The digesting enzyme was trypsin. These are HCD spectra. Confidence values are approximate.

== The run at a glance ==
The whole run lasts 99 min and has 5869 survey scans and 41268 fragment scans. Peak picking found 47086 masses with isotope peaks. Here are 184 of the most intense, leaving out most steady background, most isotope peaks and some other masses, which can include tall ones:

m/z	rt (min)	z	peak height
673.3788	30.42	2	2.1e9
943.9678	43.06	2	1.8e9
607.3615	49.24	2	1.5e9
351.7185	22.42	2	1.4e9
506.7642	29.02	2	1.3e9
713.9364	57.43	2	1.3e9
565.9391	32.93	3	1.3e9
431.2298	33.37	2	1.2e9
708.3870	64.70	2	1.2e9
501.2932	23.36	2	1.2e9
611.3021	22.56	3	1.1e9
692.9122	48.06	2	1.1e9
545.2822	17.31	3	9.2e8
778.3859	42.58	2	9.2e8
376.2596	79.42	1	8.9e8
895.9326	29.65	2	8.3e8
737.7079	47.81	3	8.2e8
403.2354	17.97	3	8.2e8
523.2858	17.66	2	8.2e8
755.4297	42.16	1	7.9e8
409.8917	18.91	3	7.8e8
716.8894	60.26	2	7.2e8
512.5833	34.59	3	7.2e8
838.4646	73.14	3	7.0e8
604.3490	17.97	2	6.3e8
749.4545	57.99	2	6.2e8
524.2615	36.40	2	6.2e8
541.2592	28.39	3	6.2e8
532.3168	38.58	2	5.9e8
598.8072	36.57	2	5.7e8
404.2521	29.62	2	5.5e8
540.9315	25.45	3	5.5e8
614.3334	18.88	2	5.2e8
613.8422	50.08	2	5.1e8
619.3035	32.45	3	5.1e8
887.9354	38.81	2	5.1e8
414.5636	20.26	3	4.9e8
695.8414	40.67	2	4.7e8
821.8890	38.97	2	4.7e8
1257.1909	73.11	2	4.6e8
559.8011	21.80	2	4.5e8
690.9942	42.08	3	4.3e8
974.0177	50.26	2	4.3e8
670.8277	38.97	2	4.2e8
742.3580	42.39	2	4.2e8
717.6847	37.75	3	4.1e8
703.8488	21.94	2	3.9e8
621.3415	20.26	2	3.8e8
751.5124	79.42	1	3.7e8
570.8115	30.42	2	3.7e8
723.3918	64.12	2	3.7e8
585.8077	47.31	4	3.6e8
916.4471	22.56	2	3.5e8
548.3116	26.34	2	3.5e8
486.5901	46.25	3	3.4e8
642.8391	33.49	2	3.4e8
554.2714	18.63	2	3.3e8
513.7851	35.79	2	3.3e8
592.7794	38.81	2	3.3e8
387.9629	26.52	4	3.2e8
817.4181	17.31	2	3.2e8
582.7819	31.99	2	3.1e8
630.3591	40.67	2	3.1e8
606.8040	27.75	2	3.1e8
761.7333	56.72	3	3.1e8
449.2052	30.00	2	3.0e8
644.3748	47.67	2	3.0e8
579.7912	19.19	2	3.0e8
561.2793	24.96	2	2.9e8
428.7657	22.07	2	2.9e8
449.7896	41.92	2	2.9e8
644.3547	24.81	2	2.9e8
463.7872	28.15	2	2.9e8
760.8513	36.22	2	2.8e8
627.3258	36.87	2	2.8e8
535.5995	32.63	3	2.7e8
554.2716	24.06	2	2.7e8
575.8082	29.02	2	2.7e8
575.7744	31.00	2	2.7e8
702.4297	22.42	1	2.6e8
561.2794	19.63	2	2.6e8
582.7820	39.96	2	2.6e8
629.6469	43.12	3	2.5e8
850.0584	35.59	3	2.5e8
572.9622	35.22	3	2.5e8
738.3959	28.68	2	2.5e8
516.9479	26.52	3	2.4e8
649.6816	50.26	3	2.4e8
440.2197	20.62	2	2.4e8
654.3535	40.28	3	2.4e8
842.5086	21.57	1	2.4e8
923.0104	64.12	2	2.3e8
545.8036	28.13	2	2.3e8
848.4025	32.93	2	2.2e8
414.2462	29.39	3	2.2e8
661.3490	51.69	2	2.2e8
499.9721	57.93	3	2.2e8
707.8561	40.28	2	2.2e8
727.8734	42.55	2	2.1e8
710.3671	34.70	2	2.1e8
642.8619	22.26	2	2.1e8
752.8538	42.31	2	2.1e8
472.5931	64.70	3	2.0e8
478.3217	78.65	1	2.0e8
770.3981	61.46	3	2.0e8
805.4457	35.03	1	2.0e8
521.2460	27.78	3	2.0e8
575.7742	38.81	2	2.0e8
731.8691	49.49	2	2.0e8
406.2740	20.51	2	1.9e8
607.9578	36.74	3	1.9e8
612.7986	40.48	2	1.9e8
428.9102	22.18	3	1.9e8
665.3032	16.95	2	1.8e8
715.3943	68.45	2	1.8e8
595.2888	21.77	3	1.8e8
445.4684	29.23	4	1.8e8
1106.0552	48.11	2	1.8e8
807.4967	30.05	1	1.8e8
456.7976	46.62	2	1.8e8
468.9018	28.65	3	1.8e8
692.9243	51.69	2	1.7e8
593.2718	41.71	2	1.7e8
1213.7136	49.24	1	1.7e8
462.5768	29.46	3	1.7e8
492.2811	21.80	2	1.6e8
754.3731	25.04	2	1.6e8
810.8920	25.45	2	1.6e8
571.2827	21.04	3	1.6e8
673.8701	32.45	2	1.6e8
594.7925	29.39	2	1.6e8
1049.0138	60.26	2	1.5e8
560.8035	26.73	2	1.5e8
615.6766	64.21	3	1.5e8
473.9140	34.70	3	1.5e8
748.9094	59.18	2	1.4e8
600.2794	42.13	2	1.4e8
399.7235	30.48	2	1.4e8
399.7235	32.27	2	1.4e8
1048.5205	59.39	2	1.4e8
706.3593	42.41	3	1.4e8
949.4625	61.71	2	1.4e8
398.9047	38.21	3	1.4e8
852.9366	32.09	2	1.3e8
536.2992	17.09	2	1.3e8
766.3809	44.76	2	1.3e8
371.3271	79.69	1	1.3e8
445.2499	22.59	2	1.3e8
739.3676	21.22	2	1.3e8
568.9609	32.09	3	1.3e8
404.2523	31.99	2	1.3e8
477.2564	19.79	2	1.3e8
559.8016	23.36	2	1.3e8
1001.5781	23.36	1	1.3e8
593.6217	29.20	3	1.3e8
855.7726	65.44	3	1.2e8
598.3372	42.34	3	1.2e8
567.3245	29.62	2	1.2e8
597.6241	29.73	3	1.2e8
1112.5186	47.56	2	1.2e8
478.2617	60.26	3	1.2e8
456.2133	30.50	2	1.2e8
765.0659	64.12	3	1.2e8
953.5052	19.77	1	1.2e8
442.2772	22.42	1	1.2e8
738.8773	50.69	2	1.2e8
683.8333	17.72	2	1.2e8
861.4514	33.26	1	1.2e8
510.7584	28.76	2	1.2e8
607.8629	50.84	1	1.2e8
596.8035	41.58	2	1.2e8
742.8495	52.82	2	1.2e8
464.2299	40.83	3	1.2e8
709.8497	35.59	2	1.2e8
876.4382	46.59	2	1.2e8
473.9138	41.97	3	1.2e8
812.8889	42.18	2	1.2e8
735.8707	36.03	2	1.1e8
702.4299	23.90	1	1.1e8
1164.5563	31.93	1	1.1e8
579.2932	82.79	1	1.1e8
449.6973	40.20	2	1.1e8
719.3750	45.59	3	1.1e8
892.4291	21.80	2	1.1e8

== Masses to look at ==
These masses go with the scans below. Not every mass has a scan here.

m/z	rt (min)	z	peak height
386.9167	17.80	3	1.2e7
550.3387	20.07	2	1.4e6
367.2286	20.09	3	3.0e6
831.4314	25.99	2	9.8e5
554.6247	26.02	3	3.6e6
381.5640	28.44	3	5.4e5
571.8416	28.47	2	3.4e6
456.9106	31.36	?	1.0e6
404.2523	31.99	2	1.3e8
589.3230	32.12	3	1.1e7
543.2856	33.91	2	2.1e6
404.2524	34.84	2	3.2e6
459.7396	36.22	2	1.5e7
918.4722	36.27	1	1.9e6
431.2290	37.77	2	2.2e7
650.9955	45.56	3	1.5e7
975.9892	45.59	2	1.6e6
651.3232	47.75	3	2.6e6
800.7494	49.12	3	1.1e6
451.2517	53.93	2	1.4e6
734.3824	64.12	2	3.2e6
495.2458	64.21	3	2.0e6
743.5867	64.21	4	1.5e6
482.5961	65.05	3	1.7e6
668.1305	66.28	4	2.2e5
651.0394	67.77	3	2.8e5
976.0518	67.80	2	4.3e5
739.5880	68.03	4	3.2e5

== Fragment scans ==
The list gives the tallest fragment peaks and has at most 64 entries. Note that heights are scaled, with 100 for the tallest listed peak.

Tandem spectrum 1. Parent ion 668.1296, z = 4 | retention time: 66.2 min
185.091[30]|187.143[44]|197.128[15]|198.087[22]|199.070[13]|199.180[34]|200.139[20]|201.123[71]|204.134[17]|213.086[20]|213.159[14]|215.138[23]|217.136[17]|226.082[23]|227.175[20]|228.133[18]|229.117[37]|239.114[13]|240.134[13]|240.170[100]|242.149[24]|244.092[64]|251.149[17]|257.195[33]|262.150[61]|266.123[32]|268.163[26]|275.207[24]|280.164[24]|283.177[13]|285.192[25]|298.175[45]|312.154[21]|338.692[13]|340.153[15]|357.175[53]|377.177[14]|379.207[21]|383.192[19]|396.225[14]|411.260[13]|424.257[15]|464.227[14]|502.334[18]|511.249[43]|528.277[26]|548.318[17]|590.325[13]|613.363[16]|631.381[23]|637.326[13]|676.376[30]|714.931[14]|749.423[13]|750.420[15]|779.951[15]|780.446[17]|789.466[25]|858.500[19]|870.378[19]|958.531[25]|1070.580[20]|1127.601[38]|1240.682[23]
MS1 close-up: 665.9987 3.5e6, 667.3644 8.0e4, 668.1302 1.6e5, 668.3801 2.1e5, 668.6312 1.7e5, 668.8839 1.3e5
Peptide call: K[Carbamyl]LQDILPSIIHQLGPDNLENLKK
Confidence: 0.40
Close rivals: something unlisted, probability 0.60
Marked peaks: 257.195 is a2 | 268.163 is b2-NH3 | 275.207 is y2 | 280.164 is int. LPS-H2O | 285.192 is b2 | 298.175 is int. LPS | 357.175 is int. LQD | 379.207 is int. IHQ | 383.192 is int. LGPD | 396.225 is b3-NH3 | 411.260 is int. ILPS | 502.334 is y4 | 511.249 is b4-NH3 | 528.277 is b4 | 548.318 is int. PSIIH | 613.363 is y5-H2O | 631.381 is y5 | 676.376 is int. PSIIHQ | 858.500 is y7 | 958.531 is y17²⁺ | 1070.580 is y9 | 1127.601 is y10 | 1240.682 is y11

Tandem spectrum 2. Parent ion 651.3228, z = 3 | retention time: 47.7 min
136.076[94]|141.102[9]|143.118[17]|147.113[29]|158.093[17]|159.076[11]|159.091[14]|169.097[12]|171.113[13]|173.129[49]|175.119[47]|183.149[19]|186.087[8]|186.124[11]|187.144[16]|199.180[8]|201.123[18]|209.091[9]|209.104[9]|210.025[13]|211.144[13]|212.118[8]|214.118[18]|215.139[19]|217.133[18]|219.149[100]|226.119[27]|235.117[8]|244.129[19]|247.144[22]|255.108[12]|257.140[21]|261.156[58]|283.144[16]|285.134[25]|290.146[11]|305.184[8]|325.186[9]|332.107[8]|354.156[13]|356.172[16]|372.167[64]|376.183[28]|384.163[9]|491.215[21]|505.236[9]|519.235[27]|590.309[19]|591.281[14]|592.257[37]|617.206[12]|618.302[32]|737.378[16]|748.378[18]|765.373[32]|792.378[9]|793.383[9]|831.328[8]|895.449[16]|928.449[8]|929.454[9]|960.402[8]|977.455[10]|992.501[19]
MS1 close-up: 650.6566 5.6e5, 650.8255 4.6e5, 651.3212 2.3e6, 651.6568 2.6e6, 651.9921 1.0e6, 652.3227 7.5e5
Peptide call: FVYAHFPINASITN[Deamidated]DNK
Confidence: 0.98
Close rivals: none close
Marked peaks: 136.076 is imm. Y | 147.113 is y1 | 219.149 is a2 | 244.129 is y2-NH3 | 247.144 is b2 | 261.156 is y2 | 325.186 is int. PIN | 332.107 is int. TN[Deamidated]D | 356.172 is int. AHF | 372.167 is int. YAH | 376.183 is y3 | 491.215 is y4 | 519.235 is int. YAHF | 590.309 is a5 | 592.257 is y5 | 618.302 is b5 | 737.378 is a6 | 765.373 is b6 | 792.378 is y7 | 793.383 is y7 M+1 | 977.455 is y9

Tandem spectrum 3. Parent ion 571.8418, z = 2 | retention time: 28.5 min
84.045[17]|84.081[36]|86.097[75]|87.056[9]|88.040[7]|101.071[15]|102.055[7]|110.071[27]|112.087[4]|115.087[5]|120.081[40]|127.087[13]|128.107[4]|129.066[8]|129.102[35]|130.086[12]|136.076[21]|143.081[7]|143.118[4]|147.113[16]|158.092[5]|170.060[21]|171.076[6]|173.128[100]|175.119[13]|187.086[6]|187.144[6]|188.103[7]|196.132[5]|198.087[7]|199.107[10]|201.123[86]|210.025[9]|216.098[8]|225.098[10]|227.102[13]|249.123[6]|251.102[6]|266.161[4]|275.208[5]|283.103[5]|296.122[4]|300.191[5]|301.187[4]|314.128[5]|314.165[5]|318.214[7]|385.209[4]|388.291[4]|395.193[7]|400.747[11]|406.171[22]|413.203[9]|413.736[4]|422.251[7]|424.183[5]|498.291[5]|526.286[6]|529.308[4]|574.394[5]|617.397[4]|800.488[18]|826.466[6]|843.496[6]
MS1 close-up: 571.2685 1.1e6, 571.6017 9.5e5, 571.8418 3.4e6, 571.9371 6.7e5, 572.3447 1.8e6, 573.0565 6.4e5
Peptide call: TVVPESVLK[Carbamyl]K
Confidence: 0.85
Close rivals: something unlisted, probability 0.15
Marked peaks: 84.045 is imm. E-H2O | 84.081 is imm. K-NH3 | 86.097 is imm. L/I | 102.055 is imm. E | 129.102 is y1-H2O | 130.086 is y1-NH3 | 147.113 is y1 | 173.128 is a2 | 201.123 is b2 | 300.191 is b3 | 301.187 is y2-NH3 | 318.214 is y2 | 413.203 is int. VPES | 413.736 is y7-NH3²⁺ | 422.251 is y7²⁺ | 498.291 is a5 | 526.286 is b5 | 617.397 is y5 | 826.466 is y7-NH3 | 843.496 is y7

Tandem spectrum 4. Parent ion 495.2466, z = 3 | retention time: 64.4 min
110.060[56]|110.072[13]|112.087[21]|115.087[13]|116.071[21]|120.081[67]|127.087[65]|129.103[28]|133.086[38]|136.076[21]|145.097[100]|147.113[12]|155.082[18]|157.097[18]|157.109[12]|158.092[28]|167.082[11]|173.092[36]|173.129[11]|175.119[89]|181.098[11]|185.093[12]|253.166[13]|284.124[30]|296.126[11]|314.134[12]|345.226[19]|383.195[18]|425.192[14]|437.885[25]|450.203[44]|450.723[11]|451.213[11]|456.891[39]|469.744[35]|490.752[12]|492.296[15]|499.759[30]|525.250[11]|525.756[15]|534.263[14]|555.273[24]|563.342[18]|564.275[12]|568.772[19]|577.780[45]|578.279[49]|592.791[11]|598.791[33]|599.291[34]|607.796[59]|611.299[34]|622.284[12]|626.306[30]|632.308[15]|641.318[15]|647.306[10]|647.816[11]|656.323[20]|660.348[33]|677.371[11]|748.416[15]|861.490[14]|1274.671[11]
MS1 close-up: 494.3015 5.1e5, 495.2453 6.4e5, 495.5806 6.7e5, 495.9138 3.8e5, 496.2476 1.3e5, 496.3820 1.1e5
Peptide call: ATPSEVLANAFGLR plus a calcium ion in place of two protons (+37.947 Da), site not determined
Confidence: 0.90
Close rivals: none close
Marked peaks: 112.087 is imm. R-NH3 | 120.081 is imm. F | 145.097 is a2 | 155.082 is b2-H2O | 157.097 is int. PS-CO | 157.109 is y1-H2O | 158.092 is y1-NH3 | 167.082 is int. PS-H2O | 173.092 is b2 | 175.119 is y1 | 185.093 is int. PS | 345.226 is y3 | 437.885 is y12³⁺ | 492.296 is y4 | 555.273 is y10-H2O²⁺ | 564.275 is y10²⁺ | 598.791 is y11-H2O²⁺ | 599.291 is y11-NH3²⁺ | 607.796 is y11²⁺ | 647.306 is y12-H2O²⁺ | 647.816 is y12-NH3²⁺ | 656.323 is y12²⁺ | 660.348 is y6-NH3 | 677.371 is y6 | 748.416 is y7 | 861.490 is y8

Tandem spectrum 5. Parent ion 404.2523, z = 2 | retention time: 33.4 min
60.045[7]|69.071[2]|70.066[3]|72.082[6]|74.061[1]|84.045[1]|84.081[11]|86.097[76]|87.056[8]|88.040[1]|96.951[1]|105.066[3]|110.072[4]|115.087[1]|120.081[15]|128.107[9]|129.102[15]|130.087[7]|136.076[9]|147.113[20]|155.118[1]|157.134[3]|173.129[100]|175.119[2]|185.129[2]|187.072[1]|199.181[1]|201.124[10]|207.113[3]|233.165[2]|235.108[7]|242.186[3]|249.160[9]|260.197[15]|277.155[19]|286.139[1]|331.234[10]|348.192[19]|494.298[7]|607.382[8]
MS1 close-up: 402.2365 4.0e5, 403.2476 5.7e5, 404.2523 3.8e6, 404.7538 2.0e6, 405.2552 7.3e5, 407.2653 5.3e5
Peptide call: SIIYALK
Confidence: 0.50
Close rivals: SILYALK, probability 0.50
Marked peaks (first sequence): 60.045 is a1 | 84.081 is imm. K-NH3 | 86.097 is imm. L/I | 129.102 is y1-H2O | 130.087 is y1-NH3 | 136.076 is imm. Y | 147.113 is y1 | 157.134 is int. AL-CO | 173.129 is a2 | 185.129 is int. AL | 201.124 is b2 | 207.113 is int. YA-CO | 235.108 is int. YA | 242.186 is y2-H2O | 249.160 is int. IY-CO | 260.197 is y2 | 277.155 is int. IY | 331.234 is y3 | 348.192 is int. IYA | 494.298 is y4 | 607.382 is y5

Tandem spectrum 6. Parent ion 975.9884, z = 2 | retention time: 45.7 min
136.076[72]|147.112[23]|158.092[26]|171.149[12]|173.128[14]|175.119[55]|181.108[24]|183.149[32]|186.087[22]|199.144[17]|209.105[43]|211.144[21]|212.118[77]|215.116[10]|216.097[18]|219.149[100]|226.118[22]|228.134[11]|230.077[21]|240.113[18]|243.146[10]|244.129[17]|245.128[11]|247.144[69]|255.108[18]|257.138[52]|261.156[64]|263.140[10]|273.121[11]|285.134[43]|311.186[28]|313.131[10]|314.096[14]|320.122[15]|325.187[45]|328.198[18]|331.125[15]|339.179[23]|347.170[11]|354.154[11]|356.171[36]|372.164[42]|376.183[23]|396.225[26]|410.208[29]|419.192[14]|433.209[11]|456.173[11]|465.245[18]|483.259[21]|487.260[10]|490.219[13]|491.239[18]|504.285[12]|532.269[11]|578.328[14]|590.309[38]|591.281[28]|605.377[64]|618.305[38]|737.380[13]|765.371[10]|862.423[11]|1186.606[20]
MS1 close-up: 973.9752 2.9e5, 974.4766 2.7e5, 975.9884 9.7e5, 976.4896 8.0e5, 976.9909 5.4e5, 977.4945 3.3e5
Relative to scan 2, the neutral mass is about 0.98 Da lighter. Shared peaks include scan 2's b2, b5, b6, y1, y2 and y3.
Peptide call: FVYAHFPINASITNDNK
Confidence: 0.99
Close rivals: none close
Marked peaks: 136.076 is imm. Y | 147.112 is y1 | 219.149 is a2 | 243.146 is y2-H2O | 244.129 is y2-NH3 | 247.144 is b2 | 255.108 is int. NAS-H2O | 261.156 is y2 | 273.121 is int. NAS | 325.187 is int. PIN | 331.125 is int. TND | 356.171 is int. AHF | 372.164 is int. YAH | 376.183 is y3 | 396.225 is int. PINA | 410.208 is b3 | 483.259 is int. PINAS | 590.309 is a5 | 618.305 is b5 | 737.380 is a6 | 765.371 is b6 | 862.423 is b7 | 1186.606 is y11

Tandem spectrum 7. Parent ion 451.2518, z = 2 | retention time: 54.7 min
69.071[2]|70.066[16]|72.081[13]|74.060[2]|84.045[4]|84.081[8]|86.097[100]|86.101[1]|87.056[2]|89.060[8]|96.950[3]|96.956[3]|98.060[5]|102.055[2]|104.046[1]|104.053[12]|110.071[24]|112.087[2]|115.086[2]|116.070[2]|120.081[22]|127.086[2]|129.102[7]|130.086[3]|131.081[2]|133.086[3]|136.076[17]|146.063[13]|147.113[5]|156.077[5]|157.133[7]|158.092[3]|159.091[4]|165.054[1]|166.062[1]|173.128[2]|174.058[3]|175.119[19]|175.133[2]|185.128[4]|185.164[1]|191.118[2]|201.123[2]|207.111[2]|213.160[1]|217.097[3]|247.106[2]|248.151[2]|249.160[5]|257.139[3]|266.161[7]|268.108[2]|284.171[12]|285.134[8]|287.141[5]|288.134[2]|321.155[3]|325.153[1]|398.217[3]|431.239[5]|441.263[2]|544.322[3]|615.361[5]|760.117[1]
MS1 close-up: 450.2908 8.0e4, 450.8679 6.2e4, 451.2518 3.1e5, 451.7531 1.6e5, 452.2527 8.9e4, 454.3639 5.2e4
Peptide call: [Acetyl]-MLAIFHK
Confidence: 0.99
Close rivals: none close
Marked peaks: 84.081 is imm. K-NH3 | 86.097 is imm. L/I | 104.053 is imm. M | 110.071 is imm. H | 120.081 is imm. F | 129.102 is y1-H2O | 130.086 is y1-NH3 | 146.063 is a1 | 147.113 is y1 | 157.133 is int. LA-CO | 174.058 is b1 | 185.128 is int. LA | 257.139 is int. FH-CO | 266.161 is y2-H2O | 284.171 is y2 | 285.134 is int. FH | 287.141 is b2 | 398.217 is int. IFH | 431.239 is y3 | 544.322 is y4 | 615.361 is y5

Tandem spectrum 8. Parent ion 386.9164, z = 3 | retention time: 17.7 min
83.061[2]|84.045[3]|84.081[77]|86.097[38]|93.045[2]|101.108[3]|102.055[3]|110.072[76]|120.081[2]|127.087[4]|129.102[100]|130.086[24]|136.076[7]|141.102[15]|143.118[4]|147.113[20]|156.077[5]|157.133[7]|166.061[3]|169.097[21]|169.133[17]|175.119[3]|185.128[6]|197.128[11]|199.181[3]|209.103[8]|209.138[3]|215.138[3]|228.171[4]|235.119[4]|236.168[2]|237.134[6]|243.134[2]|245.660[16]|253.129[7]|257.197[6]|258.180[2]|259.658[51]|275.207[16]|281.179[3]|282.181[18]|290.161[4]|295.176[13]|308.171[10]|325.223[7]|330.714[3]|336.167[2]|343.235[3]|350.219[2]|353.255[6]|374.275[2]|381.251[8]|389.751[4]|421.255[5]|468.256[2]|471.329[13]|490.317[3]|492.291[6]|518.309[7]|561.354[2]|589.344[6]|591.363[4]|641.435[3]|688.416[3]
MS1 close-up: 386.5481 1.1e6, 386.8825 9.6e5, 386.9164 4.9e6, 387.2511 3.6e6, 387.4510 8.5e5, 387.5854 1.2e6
Peptide call: PAIVHAVPVKK
Confidence: 0.99
Close rivals: none close
Marked peaks: 84.081 is imm. K-NH3 | 86.097 is imm. L/I | 101.108 is imm. K | 110.072 is imm. H | 129.102 is y1-H2O | 130.086 is y1-NH3 | 141.102 is a2 | 147.113 is y1 | 157.133 is int. AI-CO | 169.097 is b2 | 169.133 is int. VP-CO | 185.128 is int. AI | 197.128 is int. VP | 209.103 is int. HA | 209.138 is int. VH-CO | 228.171 is int. VK | 236.168 is y4²⁺ | 237.134 is int. VH | 257.197 is y2-H2O | 258.180 is y2-NH3 | 259.658 is b5²⁺ | 275.207 is y2 | 282.181 is b3 | 295.176 is b6²⁺ | 308.171 is int. VHA | 325.223 is int. PVK | 350.219 is int. IVH | 353.255 is a4 | 374.275 is y3 | 381.251 is b4 | 389.751 is y7²⁺ | 421.255 is int. AIVH | 471.329 is y4 | 490.317 is a5 | 518.309 is b5 | 561.354 is a6 | 589.344 is b6 | 641.435 is y6 | 688.416 is b7

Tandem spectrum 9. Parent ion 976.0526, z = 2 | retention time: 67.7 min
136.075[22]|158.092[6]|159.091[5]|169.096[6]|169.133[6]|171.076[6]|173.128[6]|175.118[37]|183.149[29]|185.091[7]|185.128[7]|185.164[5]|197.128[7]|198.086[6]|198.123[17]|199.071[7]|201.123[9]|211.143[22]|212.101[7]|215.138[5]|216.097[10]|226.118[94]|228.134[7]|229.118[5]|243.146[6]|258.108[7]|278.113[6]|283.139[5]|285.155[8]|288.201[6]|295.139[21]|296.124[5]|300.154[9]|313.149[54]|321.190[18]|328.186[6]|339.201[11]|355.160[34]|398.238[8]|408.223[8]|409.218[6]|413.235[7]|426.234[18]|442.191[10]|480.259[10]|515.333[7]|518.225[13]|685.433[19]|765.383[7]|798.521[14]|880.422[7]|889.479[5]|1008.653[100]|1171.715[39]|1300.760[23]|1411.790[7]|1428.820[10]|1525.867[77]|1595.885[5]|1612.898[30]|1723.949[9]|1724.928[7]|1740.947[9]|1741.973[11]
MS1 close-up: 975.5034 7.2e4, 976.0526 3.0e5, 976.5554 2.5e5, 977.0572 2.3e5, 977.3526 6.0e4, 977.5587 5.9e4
Peptide call: LPQSPQEYPILGLNLLR
Confidence: 0.99
Close rivals: none close
Marked peaks: 136.075 is imm. Y | 158.092 is y1-NH3 | 175.118 is y1 | 183.149 is a2 | 185.091 is int. SP | 198.086 is int. QS-H2O | 198.123 is int. PQ-CO | 211.143 is b2 | 216.097 is int. QS | 226.118 is int. PQ | 228.134 is int. LN | 258.108 is int. QE | 285.155 is int. GLN | 288.201 is y2 | 295.139 is int. PQS-H2O | 313.149 is int. PQS | 321.190 is b3-H2O | 339.201 is b3 | 355.160 is int. PQE | 398.238 is a4 | 408.223 is b4-H2O | 426.234 is b4 | 442.191 is int. SPQE | 515.333 is y4 | 518.225 is int. PQEY | 685.433 is y6 | 798.521 is y7 | 1008.653 is y9 | 1171.715 is y10 | 1300.760 is y11 | 1411.790 is y12-NH3 | 1428.820 is y12 | 1525.867 is y13 | 1595.885 is y14-NH3 | 1612.898 is y14 | 1740.947 is y15

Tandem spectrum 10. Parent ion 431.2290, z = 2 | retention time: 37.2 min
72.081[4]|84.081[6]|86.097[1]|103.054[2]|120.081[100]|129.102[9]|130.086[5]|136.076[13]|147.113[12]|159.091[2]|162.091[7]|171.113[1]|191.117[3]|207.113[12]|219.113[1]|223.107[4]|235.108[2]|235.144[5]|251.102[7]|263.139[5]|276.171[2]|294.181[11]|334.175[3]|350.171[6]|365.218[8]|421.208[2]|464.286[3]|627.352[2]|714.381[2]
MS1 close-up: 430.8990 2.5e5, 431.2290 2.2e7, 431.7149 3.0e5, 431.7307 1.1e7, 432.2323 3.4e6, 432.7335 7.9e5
Peptide call: FSYVAFK
Confidence: 0.99
Close rivals: none close
Marked peaks: 72.081 is imm. V | 84.081 is imm. K-NH3 | 120.081 is imm. F | 129.102 is y1-H2O | 130.086 is y1-NH3 | 136.076 is imm. Y | 147.113 is y1 | 171.113 is int. VA | 191.117 is int. AF-CO | 207.113 is a2 | 219.113 is int. AF | 223.107 is int. SY-CO | 235.108 is b2 | 235.144 is int. YV-CO | 251.102 is int. SY | 263.139 is int. YV | 276.171 is y2-H2O | 294.181 is y2 | 334.175 is int. YVA | 350.171 is int. SYV | 365.218 is y3 | 421.208 is int. SYVA | 464.286 is y4 | 627.352 is y5 | 714.381 is y6

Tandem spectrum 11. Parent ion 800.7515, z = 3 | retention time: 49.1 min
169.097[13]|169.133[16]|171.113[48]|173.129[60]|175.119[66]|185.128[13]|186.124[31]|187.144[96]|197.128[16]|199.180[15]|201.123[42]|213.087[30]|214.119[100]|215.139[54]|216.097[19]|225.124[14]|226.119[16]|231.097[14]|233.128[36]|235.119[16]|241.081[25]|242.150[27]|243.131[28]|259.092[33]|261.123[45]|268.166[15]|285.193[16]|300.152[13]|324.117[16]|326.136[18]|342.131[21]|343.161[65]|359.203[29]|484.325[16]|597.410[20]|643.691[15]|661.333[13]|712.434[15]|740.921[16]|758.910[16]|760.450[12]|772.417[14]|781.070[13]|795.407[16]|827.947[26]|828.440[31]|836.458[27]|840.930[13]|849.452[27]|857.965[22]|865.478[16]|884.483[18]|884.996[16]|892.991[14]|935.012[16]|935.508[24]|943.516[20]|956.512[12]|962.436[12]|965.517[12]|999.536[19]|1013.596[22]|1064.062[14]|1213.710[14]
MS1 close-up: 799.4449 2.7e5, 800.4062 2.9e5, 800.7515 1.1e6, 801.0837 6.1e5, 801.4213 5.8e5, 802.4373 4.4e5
Peptide call: unknown

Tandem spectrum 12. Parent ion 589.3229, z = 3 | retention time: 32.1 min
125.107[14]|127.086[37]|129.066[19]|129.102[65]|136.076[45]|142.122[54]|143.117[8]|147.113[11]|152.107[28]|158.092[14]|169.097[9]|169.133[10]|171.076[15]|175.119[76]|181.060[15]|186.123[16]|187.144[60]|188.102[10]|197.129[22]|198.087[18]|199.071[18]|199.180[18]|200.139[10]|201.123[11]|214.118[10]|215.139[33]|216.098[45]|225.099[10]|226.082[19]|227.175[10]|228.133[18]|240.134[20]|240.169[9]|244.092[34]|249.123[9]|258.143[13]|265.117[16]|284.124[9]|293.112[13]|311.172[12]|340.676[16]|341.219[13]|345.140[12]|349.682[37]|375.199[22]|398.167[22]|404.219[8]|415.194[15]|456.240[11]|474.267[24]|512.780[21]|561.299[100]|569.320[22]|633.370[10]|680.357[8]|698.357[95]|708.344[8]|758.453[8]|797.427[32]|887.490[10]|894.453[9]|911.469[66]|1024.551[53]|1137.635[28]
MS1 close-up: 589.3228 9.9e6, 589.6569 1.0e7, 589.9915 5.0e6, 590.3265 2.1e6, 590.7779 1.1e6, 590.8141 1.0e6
Peptide call: LTNEK[Carbamyl]LLNVHSVAER
Confidence: 0.60
Close rivals: [Carbamyl]-LTNEKLLNVHSVAER, probability 0.25; something unlisted, probability 0.15
Marked peaks (first sequence): 158.092 is y1-NH3 | 175.119 is y1 | 186.123 is int. NV-CO | 187.144 is a2 | 188.102 is y3²⁺ | 197.129 is b2-H2O | 198.087 is int. TN-H2O | 199.180 is int. LL-CO | 200.139 is int. LN-CO | 214.118 is int. NV | 215.139 is b2 | 216.098 is int. TN | 225.099 is int. HS | 226.082 is int. NE-H2O | 227.175 is int. LL | 228.133 is int. LN | 240.134 is int. SVA-H2O | 244.092 is int. NE | 258.143 is int. SVA | 311.172 is b3-H2O | 340.676 is y6-H2O²⁺ | 341.219 is int. LLN | 345.140 is int. TNE | 349.682 is y6²⁺ | 375.199 is y3 | 415.194 is int. NEK[Carbamyl] | 456.240 is y8²⁺ | 474.267 is y4 | 512.780 is y9²⁺ | 561.299 is y5 | 569.320 is y10²⁺ | 698.357 is y6 | 797.427 is y7 | 911.469 is y8 | 1024.551 is y9 | 1137.635 is y10

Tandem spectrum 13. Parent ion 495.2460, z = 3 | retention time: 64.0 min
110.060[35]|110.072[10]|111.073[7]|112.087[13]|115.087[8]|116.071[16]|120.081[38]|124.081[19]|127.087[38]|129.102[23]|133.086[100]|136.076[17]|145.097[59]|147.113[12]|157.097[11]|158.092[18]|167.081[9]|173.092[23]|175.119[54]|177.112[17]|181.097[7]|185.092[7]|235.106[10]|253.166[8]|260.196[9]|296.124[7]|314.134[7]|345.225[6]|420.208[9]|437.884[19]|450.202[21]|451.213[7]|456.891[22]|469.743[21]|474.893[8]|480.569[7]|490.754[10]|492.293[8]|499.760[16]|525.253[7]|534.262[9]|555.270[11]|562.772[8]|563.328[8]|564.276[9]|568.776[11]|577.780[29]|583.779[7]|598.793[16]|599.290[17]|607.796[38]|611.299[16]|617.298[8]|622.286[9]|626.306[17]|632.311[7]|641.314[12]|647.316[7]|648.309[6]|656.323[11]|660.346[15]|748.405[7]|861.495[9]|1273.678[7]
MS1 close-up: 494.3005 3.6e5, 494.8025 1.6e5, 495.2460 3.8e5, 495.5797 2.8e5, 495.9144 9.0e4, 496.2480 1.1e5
Same precursor as scan 4 and at about the same time. The peaks in common include scan 4's y3, y4, y7, y8, y10²⁺, y11²⁺, y12²⁺ and y12³⁺.
Peptide call: ATPSEVLANAFGLR and a calcium ion in place of two protons (+37.947 Da), position not fixed by the fragments
Confidence: 0.90
Close rivals: none close
Marked peaks: 112.087 is imm. R-NH3 | 120.081 is imm. F | 145.097 is a2 | 158.092 is y1-NH3 | 173.092 is b2 | 175.119 is y1 | 345.225 is y3 | 437.884 is y12³⁺ | 492.293 is y4 | 555.270 is y10-H2O²⁺ | 563.328 is y5 | 564.276 is y10²⁺ | 598.793 is y11-H2O²⁺ | 599.290 is y11-H2O²⁺ M+1 | 607.796 is y11²⁺ | 647.316 is y12-H2O²⁺ | 656.323 is y12²⁺ | 660.346 is y6-NH3 | 748.405 is y7 | 861.495 is y8

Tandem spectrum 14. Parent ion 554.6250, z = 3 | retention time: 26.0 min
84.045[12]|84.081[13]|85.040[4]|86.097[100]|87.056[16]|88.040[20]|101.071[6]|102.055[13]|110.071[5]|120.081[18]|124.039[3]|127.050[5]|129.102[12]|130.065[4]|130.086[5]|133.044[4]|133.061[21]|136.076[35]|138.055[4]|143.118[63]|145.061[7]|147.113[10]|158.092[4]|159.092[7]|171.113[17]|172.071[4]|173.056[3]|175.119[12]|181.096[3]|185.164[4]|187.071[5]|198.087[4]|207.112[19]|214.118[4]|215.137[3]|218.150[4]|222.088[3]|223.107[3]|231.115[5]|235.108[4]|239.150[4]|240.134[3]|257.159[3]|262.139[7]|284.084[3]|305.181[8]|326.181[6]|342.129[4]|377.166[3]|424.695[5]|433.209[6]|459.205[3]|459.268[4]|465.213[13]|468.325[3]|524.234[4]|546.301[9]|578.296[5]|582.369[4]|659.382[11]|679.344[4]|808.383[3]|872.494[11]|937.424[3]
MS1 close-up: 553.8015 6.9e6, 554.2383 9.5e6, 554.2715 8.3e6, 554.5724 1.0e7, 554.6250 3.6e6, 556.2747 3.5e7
Peptide call: VRIVNSQGNAVFDDK
Confidence: 0.99
Close rivals: none close
Marked peaks: 84.045 is imm. Q-NH3 | 84.081 is imm. K-NH3 | 86.097 is imm. L/I | 87.056 is imm. N | 88.040 is imm. D | 101.071 is imm. Q | 120.081 is b2-NH3²⁺ | 129.102 is y1-H2O | 130.086 is y1-NH3 | 147.113 is y1 | 239.150 is b2-NH3 | 262.139 is y2 | 377.166 is y3 | 424.695 is y8-NH3²⁺ | 433.209 is y8²⁺ | 468.325 is b4 | 524.234 is y4 | 582.369 is b5 | 808.383 is y7
Further peaks fit a co-eluting peptide: AYGGVLSGGAVR, 2+, precursor 553.80. Ions: 175.119 is y1 | 235.108 is b2 | 459.268 is y5 | 546.301 is y6 | 659.382 is y7 | 872.494 is y10

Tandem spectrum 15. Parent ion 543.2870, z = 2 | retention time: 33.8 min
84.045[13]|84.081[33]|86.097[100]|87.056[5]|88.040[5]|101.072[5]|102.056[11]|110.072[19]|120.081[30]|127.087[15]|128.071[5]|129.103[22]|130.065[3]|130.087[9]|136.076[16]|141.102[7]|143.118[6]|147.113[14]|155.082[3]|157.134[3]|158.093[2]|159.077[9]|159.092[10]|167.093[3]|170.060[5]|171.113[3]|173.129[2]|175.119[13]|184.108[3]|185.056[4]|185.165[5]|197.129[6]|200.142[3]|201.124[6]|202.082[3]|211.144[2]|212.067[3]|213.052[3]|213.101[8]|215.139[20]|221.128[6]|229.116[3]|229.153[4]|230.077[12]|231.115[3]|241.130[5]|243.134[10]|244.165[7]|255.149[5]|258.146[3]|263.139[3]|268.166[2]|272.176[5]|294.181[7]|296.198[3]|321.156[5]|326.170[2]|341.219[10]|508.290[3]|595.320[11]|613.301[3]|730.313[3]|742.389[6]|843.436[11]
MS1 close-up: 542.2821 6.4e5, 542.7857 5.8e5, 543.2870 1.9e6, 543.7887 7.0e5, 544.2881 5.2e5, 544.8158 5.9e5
Peptide call: LETFSAVYR
Confidence: 0.99
Close rivals: none close
Marked peaks: 84.045 is imm. E-H2O | 86.097 is imm. L/I | 102.056 is imm. E | 120.081 is imm. F | 136.076 is imm. Y | 143.118 is int. AV-CO | 158.093 is y1-NH3 | 159.077 is int. SA | 171.113 is int. AV | 175.119 is y1 | 215.139 is a2 | 243.134 is b2 | 258.146 is int. SAV | 263.139 is int. VY | 321.156 is y2-NH3 | 326.170 is b3-H2O | 508.290 is y4 | 595.320 is y5 | 742.389 is y6 | 843.436 is y7

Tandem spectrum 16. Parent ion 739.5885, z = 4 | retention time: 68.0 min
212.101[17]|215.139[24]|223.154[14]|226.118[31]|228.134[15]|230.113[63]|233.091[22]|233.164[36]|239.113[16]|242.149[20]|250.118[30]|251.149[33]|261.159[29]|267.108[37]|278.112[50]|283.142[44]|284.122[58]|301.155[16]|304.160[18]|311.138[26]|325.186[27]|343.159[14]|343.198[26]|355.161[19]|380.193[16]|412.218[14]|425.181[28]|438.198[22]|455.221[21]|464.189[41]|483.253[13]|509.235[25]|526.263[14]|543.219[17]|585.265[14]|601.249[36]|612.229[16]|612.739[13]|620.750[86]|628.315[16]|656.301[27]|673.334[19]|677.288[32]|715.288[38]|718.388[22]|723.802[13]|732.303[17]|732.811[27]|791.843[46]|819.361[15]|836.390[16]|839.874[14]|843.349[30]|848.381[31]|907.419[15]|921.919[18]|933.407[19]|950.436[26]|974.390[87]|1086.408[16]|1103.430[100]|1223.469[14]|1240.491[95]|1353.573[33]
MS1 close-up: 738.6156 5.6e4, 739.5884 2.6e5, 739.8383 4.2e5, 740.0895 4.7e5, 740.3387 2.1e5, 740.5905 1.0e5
Peptide call: [Carbamyl]-APADKFYNYFLTQLHEMQNHC[Carbamidomethyl]ER
Confidence: 0.70
Close rivals: APADK[Carbamyl]FYNYFLTQLHEMQNHC[Carbamidomethyl]ER, probability 0.05; something unlisted, probability 0.25
Marked peaks (first sequence): 212.101 is b2 | 215.139 is int. LT | 223.154 is int. LH-CO | 230.113 is int. TQ | 233.164 is int. FL-CO | 239.113 is int. HE-CO | 242.149 is int. QL | 250.118 is int. YN-CO | 251.149 is int. LH | 261.159 is int. FL | 267.108 is int. HE | 278.112 is int. YN | 283.142 is b3 | 284.122 is int. PAD | 304.160 is y2 | 311.138 is int. FY | 325.186 is int. LTQ-H2O | 343.198 is int. LTQ | 380.193 is int. LHE | 412.218 is int. PADK | 425.181 is int. FYN | 464.189 is y3 | 509.235 is b5-NH3 | 526.263 is b5 | 543.219 is y8-H2O²⁺ | 601.249 is y4 | 612.229 is y9-NH3²⁺ | 620.750 is y9²⁺ | 656.301 is b6-NH3 | 673.334 is b6 | 677.288 is y10²⁺ | 715.288 is y5 | 732.811 is y11-NH3²⁺ | 791.843 is y12²⁺ | 819.361 is b7-NH3 | 836.390 is b7 | 839.874 is y13-NH3²⁺ | 843.349 is y6 | 848.381 is y13²⁺ | 921.919 is y14²⁺ | 933.407 is b8-NH3 | 950.436 is b8 | 974.390 is y7 | 1086.408 is y8-NH3 | 1103.430 is y8 | 1223.469 is y9-NH3 | 1240.491 is y9 | 1353.573 is y10

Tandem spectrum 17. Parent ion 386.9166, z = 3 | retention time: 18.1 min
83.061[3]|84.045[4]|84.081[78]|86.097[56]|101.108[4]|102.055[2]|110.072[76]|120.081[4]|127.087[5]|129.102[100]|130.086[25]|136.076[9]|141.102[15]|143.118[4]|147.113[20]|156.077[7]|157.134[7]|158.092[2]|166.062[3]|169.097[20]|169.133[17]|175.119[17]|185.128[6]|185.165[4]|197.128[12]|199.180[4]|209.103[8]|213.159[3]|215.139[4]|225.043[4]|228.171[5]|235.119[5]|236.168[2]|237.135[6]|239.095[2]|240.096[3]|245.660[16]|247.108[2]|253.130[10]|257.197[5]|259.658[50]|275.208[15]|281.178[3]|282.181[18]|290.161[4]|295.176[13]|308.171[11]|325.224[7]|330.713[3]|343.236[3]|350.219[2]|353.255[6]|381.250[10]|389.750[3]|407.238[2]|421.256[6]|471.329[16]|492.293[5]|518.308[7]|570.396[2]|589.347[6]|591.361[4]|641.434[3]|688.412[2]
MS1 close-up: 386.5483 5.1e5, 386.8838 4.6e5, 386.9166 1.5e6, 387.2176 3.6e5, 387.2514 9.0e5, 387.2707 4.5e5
Same precursor as scan 8 and at about the same time. Shared peaks include that scan's b6²⁺, b7, y1, y2, y4, y4²⁺, y6 and y7²⁺.
Peptide call: PAIVHAVPVKK
Confidence: 0.99
Close rivals: none close
Marked peaks: 84.081 is imm. K-NH3 | 86.097 is imm. L/I | 101.108 is imm. K | 110.072 is imm. H | 129.102 is y1-H2O | 130.086 is y1-NH3 | 141.102 is a2 | 147.113 is y1 | 157.134 is int. AI-CO | 169.097 is b2 | 169.133 is int. VP-CO | 185.128 is int. AI | 185.165 is int. IV-CO | 197.128 is int. VP | 209.103 is int. HA | 213.159 is int. IV | 228.171 is int. VK | 236.168 is y4²⁺ | 237.135 is int. VH | 257.197 is y2-H2O | 259.658 is b5²⁺ | 275.208 is y2 | 282.181 is b3 | 295.176 is b6²⁺ | 308.171 is int. VHA | 325.224 is int. PVK | 350.219 is int. IVH | 353.255 is a4 | 381.250 is b4 | 389.750 is y7²⁺ | 407.238 is int. VHAV | 421.256 is int. AIVH | 471.329 is y4 | 518.308 is b5 | 570.396 is y5 | 589.347 is b6 | 641.434 is y6 | 688.412 is b7

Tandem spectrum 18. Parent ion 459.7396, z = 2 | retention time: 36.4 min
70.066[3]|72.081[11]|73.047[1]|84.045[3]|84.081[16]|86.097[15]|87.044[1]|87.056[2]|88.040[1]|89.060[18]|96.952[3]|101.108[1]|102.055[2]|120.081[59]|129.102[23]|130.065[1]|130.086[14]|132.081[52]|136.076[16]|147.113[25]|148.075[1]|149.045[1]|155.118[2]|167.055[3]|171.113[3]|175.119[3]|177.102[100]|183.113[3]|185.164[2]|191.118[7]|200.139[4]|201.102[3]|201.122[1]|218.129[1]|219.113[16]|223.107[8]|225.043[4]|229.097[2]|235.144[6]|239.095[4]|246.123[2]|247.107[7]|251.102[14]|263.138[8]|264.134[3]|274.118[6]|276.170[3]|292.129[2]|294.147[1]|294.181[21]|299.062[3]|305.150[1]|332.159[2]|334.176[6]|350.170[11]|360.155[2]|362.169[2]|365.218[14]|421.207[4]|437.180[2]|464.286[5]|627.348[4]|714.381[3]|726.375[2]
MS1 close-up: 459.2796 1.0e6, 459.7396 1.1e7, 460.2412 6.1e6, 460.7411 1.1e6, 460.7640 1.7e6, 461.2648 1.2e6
Against scan 10, this peptide measures about 57.02 Da heavier. Recurring here: scan 10's y1, y2, y3, y4, y5 and y6. Moved by the same mass: that scan's b2 to 292.129.
Peptide call: [Carbamidomethyl]-FSYVAFK
Confidence: 0.90
Close rivals: none close
Marked peaks: 72.081 is imm. V | 84.081 is imm. K-NH3 | 101.108 is imm. K | 120.081 is imm. F | 129.102 is y1-H2O | 130.086 is y1-NH3 | 136.076 is imm. Y | 147.113 is y1 | 171.113 is int. VA | 177.102 is a1 | 191.118 is int. AF-CO | 219.113 is int. AF | 223.107 is int. SY-CO | 235.144 is int. YV-CO | 251.102 is int. SY | 263.138 is int. YV | 264.134 is a2 | 274.118 is b2-H2O | 276.170 is y2-H2O | 292.129 is b2 | 294.181 is y2 | 332.159 is int. SYV-H2O | 334.176 is int. YVA | 350.170 is int. SYV | 365.218 is y3 | 421.207 is int. SYVA | 437.180 is b3-H2O | 464.286 is y4 | 627.348 is y5 | 714.381 is y6

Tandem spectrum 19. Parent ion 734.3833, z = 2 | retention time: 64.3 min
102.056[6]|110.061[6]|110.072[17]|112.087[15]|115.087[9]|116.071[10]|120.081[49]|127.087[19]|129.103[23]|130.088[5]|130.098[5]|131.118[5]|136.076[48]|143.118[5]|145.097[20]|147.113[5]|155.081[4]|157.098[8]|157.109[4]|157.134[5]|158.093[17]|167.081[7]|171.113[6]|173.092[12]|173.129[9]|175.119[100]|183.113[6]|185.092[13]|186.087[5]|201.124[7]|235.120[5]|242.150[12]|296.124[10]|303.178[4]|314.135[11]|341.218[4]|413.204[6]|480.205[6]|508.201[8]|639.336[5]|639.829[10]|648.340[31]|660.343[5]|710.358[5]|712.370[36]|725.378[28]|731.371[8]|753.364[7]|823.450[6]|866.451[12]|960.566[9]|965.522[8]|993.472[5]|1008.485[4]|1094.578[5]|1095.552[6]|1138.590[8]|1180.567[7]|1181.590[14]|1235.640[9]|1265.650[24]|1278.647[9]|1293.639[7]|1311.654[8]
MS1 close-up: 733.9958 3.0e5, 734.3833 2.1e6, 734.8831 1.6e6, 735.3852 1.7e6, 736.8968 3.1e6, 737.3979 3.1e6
Peptide call: not identified

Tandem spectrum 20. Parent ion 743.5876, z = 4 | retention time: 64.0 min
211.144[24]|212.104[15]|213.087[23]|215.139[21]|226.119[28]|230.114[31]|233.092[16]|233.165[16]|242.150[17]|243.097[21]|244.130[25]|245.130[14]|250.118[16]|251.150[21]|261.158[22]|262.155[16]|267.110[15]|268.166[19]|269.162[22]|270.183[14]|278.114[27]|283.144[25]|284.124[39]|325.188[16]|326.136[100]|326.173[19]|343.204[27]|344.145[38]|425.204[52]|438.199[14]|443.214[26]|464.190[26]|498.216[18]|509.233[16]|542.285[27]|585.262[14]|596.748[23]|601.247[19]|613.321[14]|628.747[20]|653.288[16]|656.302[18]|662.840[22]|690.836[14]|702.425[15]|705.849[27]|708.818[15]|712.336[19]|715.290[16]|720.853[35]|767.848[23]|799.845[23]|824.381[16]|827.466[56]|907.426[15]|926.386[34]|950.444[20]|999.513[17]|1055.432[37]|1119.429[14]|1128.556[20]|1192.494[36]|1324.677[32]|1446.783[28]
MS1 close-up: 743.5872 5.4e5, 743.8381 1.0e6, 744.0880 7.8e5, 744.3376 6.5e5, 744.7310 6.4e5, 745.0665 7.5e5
Peptide call: [Carbamyl]-APADKFYNYFLTQLHEM[Oxidation]QNHC[Carbamidomethyl]ER
Confidence: 0.35
Close rivals: something unlisted, probability 0.65
Marked peaks: 212.104 is b2 | 283.144 is b3 | 464.190 is y3 | 509.233 is b5-NH3 | 596.748 is y9-CH4SO²⁺ | 601.247 is y4 | 628.747 is y9²⁺ | 656.302 is b6-NH3 | 715.290 is y5 | 767.848 is y12-CH4SO²⁺ | 799.845 is y12²⁺ | 926.386 is y7-CH4SO | 950.444 is b8 | 1055.432 is y8-CH4SO | 1119.429 is y8 | 1192.494 is y9-CH4SO

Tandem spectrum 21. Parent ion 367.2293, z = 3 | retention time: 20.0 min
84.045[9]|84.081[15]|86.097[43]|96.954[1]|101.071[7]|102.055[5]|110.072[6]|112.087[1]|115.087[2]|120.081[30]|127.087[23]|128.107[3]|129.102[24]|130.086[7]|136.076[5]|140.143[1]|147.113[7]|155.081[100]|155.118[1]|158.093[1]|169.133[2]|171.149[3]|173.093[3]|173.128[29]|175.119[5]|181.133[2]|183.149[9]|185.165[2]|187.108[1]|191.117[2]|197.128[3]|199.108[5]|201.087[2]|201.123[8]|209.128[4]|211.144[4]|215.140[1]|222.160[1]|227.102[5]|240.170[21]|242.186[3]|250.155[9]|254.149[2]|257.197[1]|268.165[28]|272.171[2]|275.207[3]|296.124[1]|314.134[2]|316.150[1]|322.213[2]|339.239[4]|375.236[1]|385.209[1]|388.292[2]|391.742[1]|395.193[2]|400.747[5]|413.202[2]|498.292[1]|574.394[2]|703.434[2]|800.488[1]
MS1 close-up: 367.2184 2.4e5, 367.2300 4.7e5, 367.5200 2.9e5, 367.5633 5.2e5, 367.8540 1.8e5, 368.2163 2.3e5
Compared with scan 3, the neutral mass is about 43.00 Da lighter. Shared peaks include that scan's b2 and y1. Shifted by that mass, divided by the ion's charge: that scan's y2 to 275.207, y5 to 574.394, y7 to 800.488, y7²⁺ to 400.747.
Peptide call: TVVPESVLKK
Confidence: 0.99
Close rivals: none close
Marked peaks: 84.045 is imm. E-H2O | 84.081 is imm. K-NH3 | 86.097 is imm. L/I | 102.055 is imm. E | 129.102 is y1-H2O | 130.086 is y1-NH3 | 147.113 is y1 | 173.128 is a2 | 201.123 is b2 | 257.197 is y2-H2O | 275.207 is y2 | 296.124 is int. PES-H2O | 314.134 is int. PES | 316.150 is int. ESV | 388.292 is y3 | 391.742 is y7-H2O²⁺ | 400.747 is y7²⁺ | 413.202 is int. VPES | 574.394 is y5 | 703.434 is y6 | 800.488 is y7

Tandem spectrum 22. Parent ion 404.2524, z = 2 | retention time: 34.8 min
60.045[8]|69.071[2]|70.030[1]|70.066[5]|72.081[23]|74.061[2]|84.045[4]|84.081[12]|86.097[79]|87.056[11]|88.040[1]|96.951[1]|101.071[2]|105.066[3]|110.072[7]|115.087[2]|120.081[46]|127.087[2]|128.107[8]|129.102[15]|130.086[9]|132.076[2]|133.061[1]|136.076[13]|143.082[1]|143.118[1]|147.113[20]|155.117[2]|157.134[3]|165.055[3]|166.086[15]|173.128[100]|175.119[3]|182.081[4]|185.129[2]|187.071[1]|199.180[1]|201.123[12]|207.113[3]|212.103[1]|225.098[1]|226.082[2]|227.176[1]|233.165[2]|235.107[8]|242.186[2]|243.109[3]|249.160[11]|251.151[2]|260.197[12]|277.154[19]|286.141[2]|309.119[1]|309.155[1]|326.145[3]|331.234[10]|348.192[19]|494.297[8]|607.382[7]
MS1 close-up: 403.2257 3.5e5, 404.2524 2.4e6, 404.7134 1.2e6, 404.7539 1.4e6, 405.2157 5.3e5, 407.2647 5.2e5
Peptide call: SIIYALK
Confidence: 0.50
Close rivals: SILYALK, probability 0.50
Marked peaks (first sequence): 60.045 is a1 | 84.081 is imm. K-NH3 | 86.097 is imm. L/I | 129.102 is y1-H2O | 130.086 is y1-NH3 | 136.076 is imm. Y | 147.113 is y1 | 157.134 is int. AL-CO | 173.128 is a2 | 185.129 is int. AL | 199.180 is int. II-CO | 201.123 is b2 | 207.113 is int. YA-CO | 227.176 is int. II | 235.107 is int. YA | 242.186 is y2-H2O | 249.160 is int. IY-CO | 260.197 is y2 | 277.154 is int. IY | 331.234 is y3 | 348.192 is int. IYA | 494.297 is y4 | 607.382 is y5

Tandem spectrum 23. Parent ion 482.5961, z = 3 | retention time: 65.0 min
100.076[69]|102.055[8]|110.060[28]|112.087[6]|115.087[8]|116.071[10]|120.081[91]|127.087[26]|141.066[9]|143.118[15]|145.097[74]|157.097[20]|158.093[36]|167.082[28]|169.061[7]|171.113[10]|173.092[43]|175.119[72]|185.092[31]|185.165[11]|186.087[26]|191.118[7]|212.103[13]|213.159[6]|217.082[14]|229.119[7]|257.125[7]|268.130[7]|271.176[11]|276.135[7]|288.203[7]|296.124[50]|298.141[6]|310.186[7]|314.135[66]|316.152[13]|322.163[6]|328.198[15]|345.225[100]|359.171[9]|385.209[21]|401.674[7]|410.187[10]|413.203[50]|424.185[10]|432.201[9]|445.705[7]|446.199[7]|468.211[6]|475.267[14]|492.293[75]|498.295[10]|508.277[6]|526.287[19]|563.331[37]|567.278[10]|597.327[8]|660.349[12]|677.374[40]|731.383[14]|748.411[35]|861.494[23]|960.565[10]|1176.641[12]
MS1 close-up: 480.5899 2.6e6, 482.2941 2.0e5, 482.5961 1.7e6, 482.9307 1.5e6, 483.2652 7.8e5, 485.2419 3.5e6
Relative to scan 13, this peptide measures about 37.95 Da lighter. The peaks in common include scan 13's b2, y1, y3, y4, y5, y7 and y8.
Peptide call: ATPSEVLANAFGLR
Confidence: 0.99
Close rivals: none close
Marked peaks: 102.055 is imm. E | 112.087 is imm. R-NH3 | 120.081 is imm. F | 143.118 is int. GL-CO | 145.097 is a2 | 157.097 is int. PS-CO | 158.093 is y1-NH3 | 167.082 is int. PS-H2O | 171.113 is int. GL | 173.092 is b2 | 175.119 is y1 | 185.092 is int. PS | 185.165 is int. VL-CO | 186.087 is int. AN | 213.159 is int. VL | 217.082 is int. SE | 229.119 is int. EV | 257.125 is int. ANA | 271.176 is y2-NH3 | 276.135 is int. AFG | 288.203 is y2 | 296.124 is int. PSE-H2O | 298.141 is int. SEV-H2O | 314.135 is int. PSE | 316.152 is int. SEV | 328.198 is y3-NH3 | 345.225 is y3 | 413.203 is int. PSEV | 468.211 is b5-H2O | 475.267 is y4-NH3 | 492.293 is y4 | 526.287 is int. PSEVL | 563.331 is y5 | 567.278 is b6-H2O | 597.327 is int. PSEVLA | 660.349 is y6-NH3 | 677.374 is y6 | 731.383 is y7-NH3 | 748.411 is y7 | 861.494 is y8 | 960.565 is y9 | 1176.641 is y11

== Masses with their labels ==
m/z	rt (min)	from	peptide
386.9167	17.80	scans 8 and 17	PAIVHAVPVKK
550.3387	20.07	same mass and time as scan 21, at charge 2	TVVPESVLKK
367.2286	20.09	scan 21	TVVPESVLKK
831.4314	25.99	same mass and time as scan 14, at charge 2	VRIVNSQGNAVFDDK
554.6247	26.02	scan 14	VRIVNSQGNAVFDDK
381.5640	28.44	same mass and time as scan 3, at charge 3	TVVPESVLK[Carbamyl]K
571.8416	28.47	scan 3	TVVPESVLK[Carbamyl]K
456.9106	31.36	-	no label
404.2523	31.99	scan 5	SIIYALK (I or L uncertain)
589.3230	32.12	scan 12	LTNEK[Carbamyl]LLNVHSVAER (site uncertain)
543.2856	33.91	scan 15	LETFSAVYR
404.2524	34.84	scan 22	SIIYALK (I or L uncertain)
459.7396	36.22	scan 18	[Carbamidomethyl]-FSYVAFK
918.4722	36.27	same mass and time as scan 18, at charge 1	[Carbamidomethyl]-FSYVAFK
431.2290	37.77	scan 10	FSYVAFK
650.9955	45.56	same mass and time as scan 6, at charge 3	FVYAHFPINASITNDNK
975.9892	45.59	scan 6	FVYAHFPINASITNDNK
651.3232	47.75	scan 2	FVYAHFPINASITN[Deamidated]DNK
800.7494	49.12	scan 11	no label
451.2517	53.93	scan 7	[Acetyl]-MLAIFHK
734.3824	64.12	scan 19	no label
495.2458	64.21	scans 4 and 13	ATPSEVLANAFGLR with a calcium ion in place of two protons (+37.947 Da); the site is not settled
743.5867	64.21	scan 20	[Carbamyl]-APADKFYNYFLTQLHEM[Oxidation]QNHC[Carbamidomethyl]ER (only a guess)
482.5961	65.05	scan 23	ATPSEVLANAFGLR
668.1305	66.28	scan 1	K[Carbamyl]LQDILPSIIHQLGPDNLENLKK (only a guess)
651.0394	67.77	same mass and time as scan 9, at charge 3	LPQSPQEYPILGLNLLR
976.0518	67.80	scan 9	LPQSPQEYPILGLNLLR
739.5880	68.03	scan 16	[Carbamyl]-APADKFYNYFLTQLHEMQNHC[Carbamidomethyl]ER (uncertain)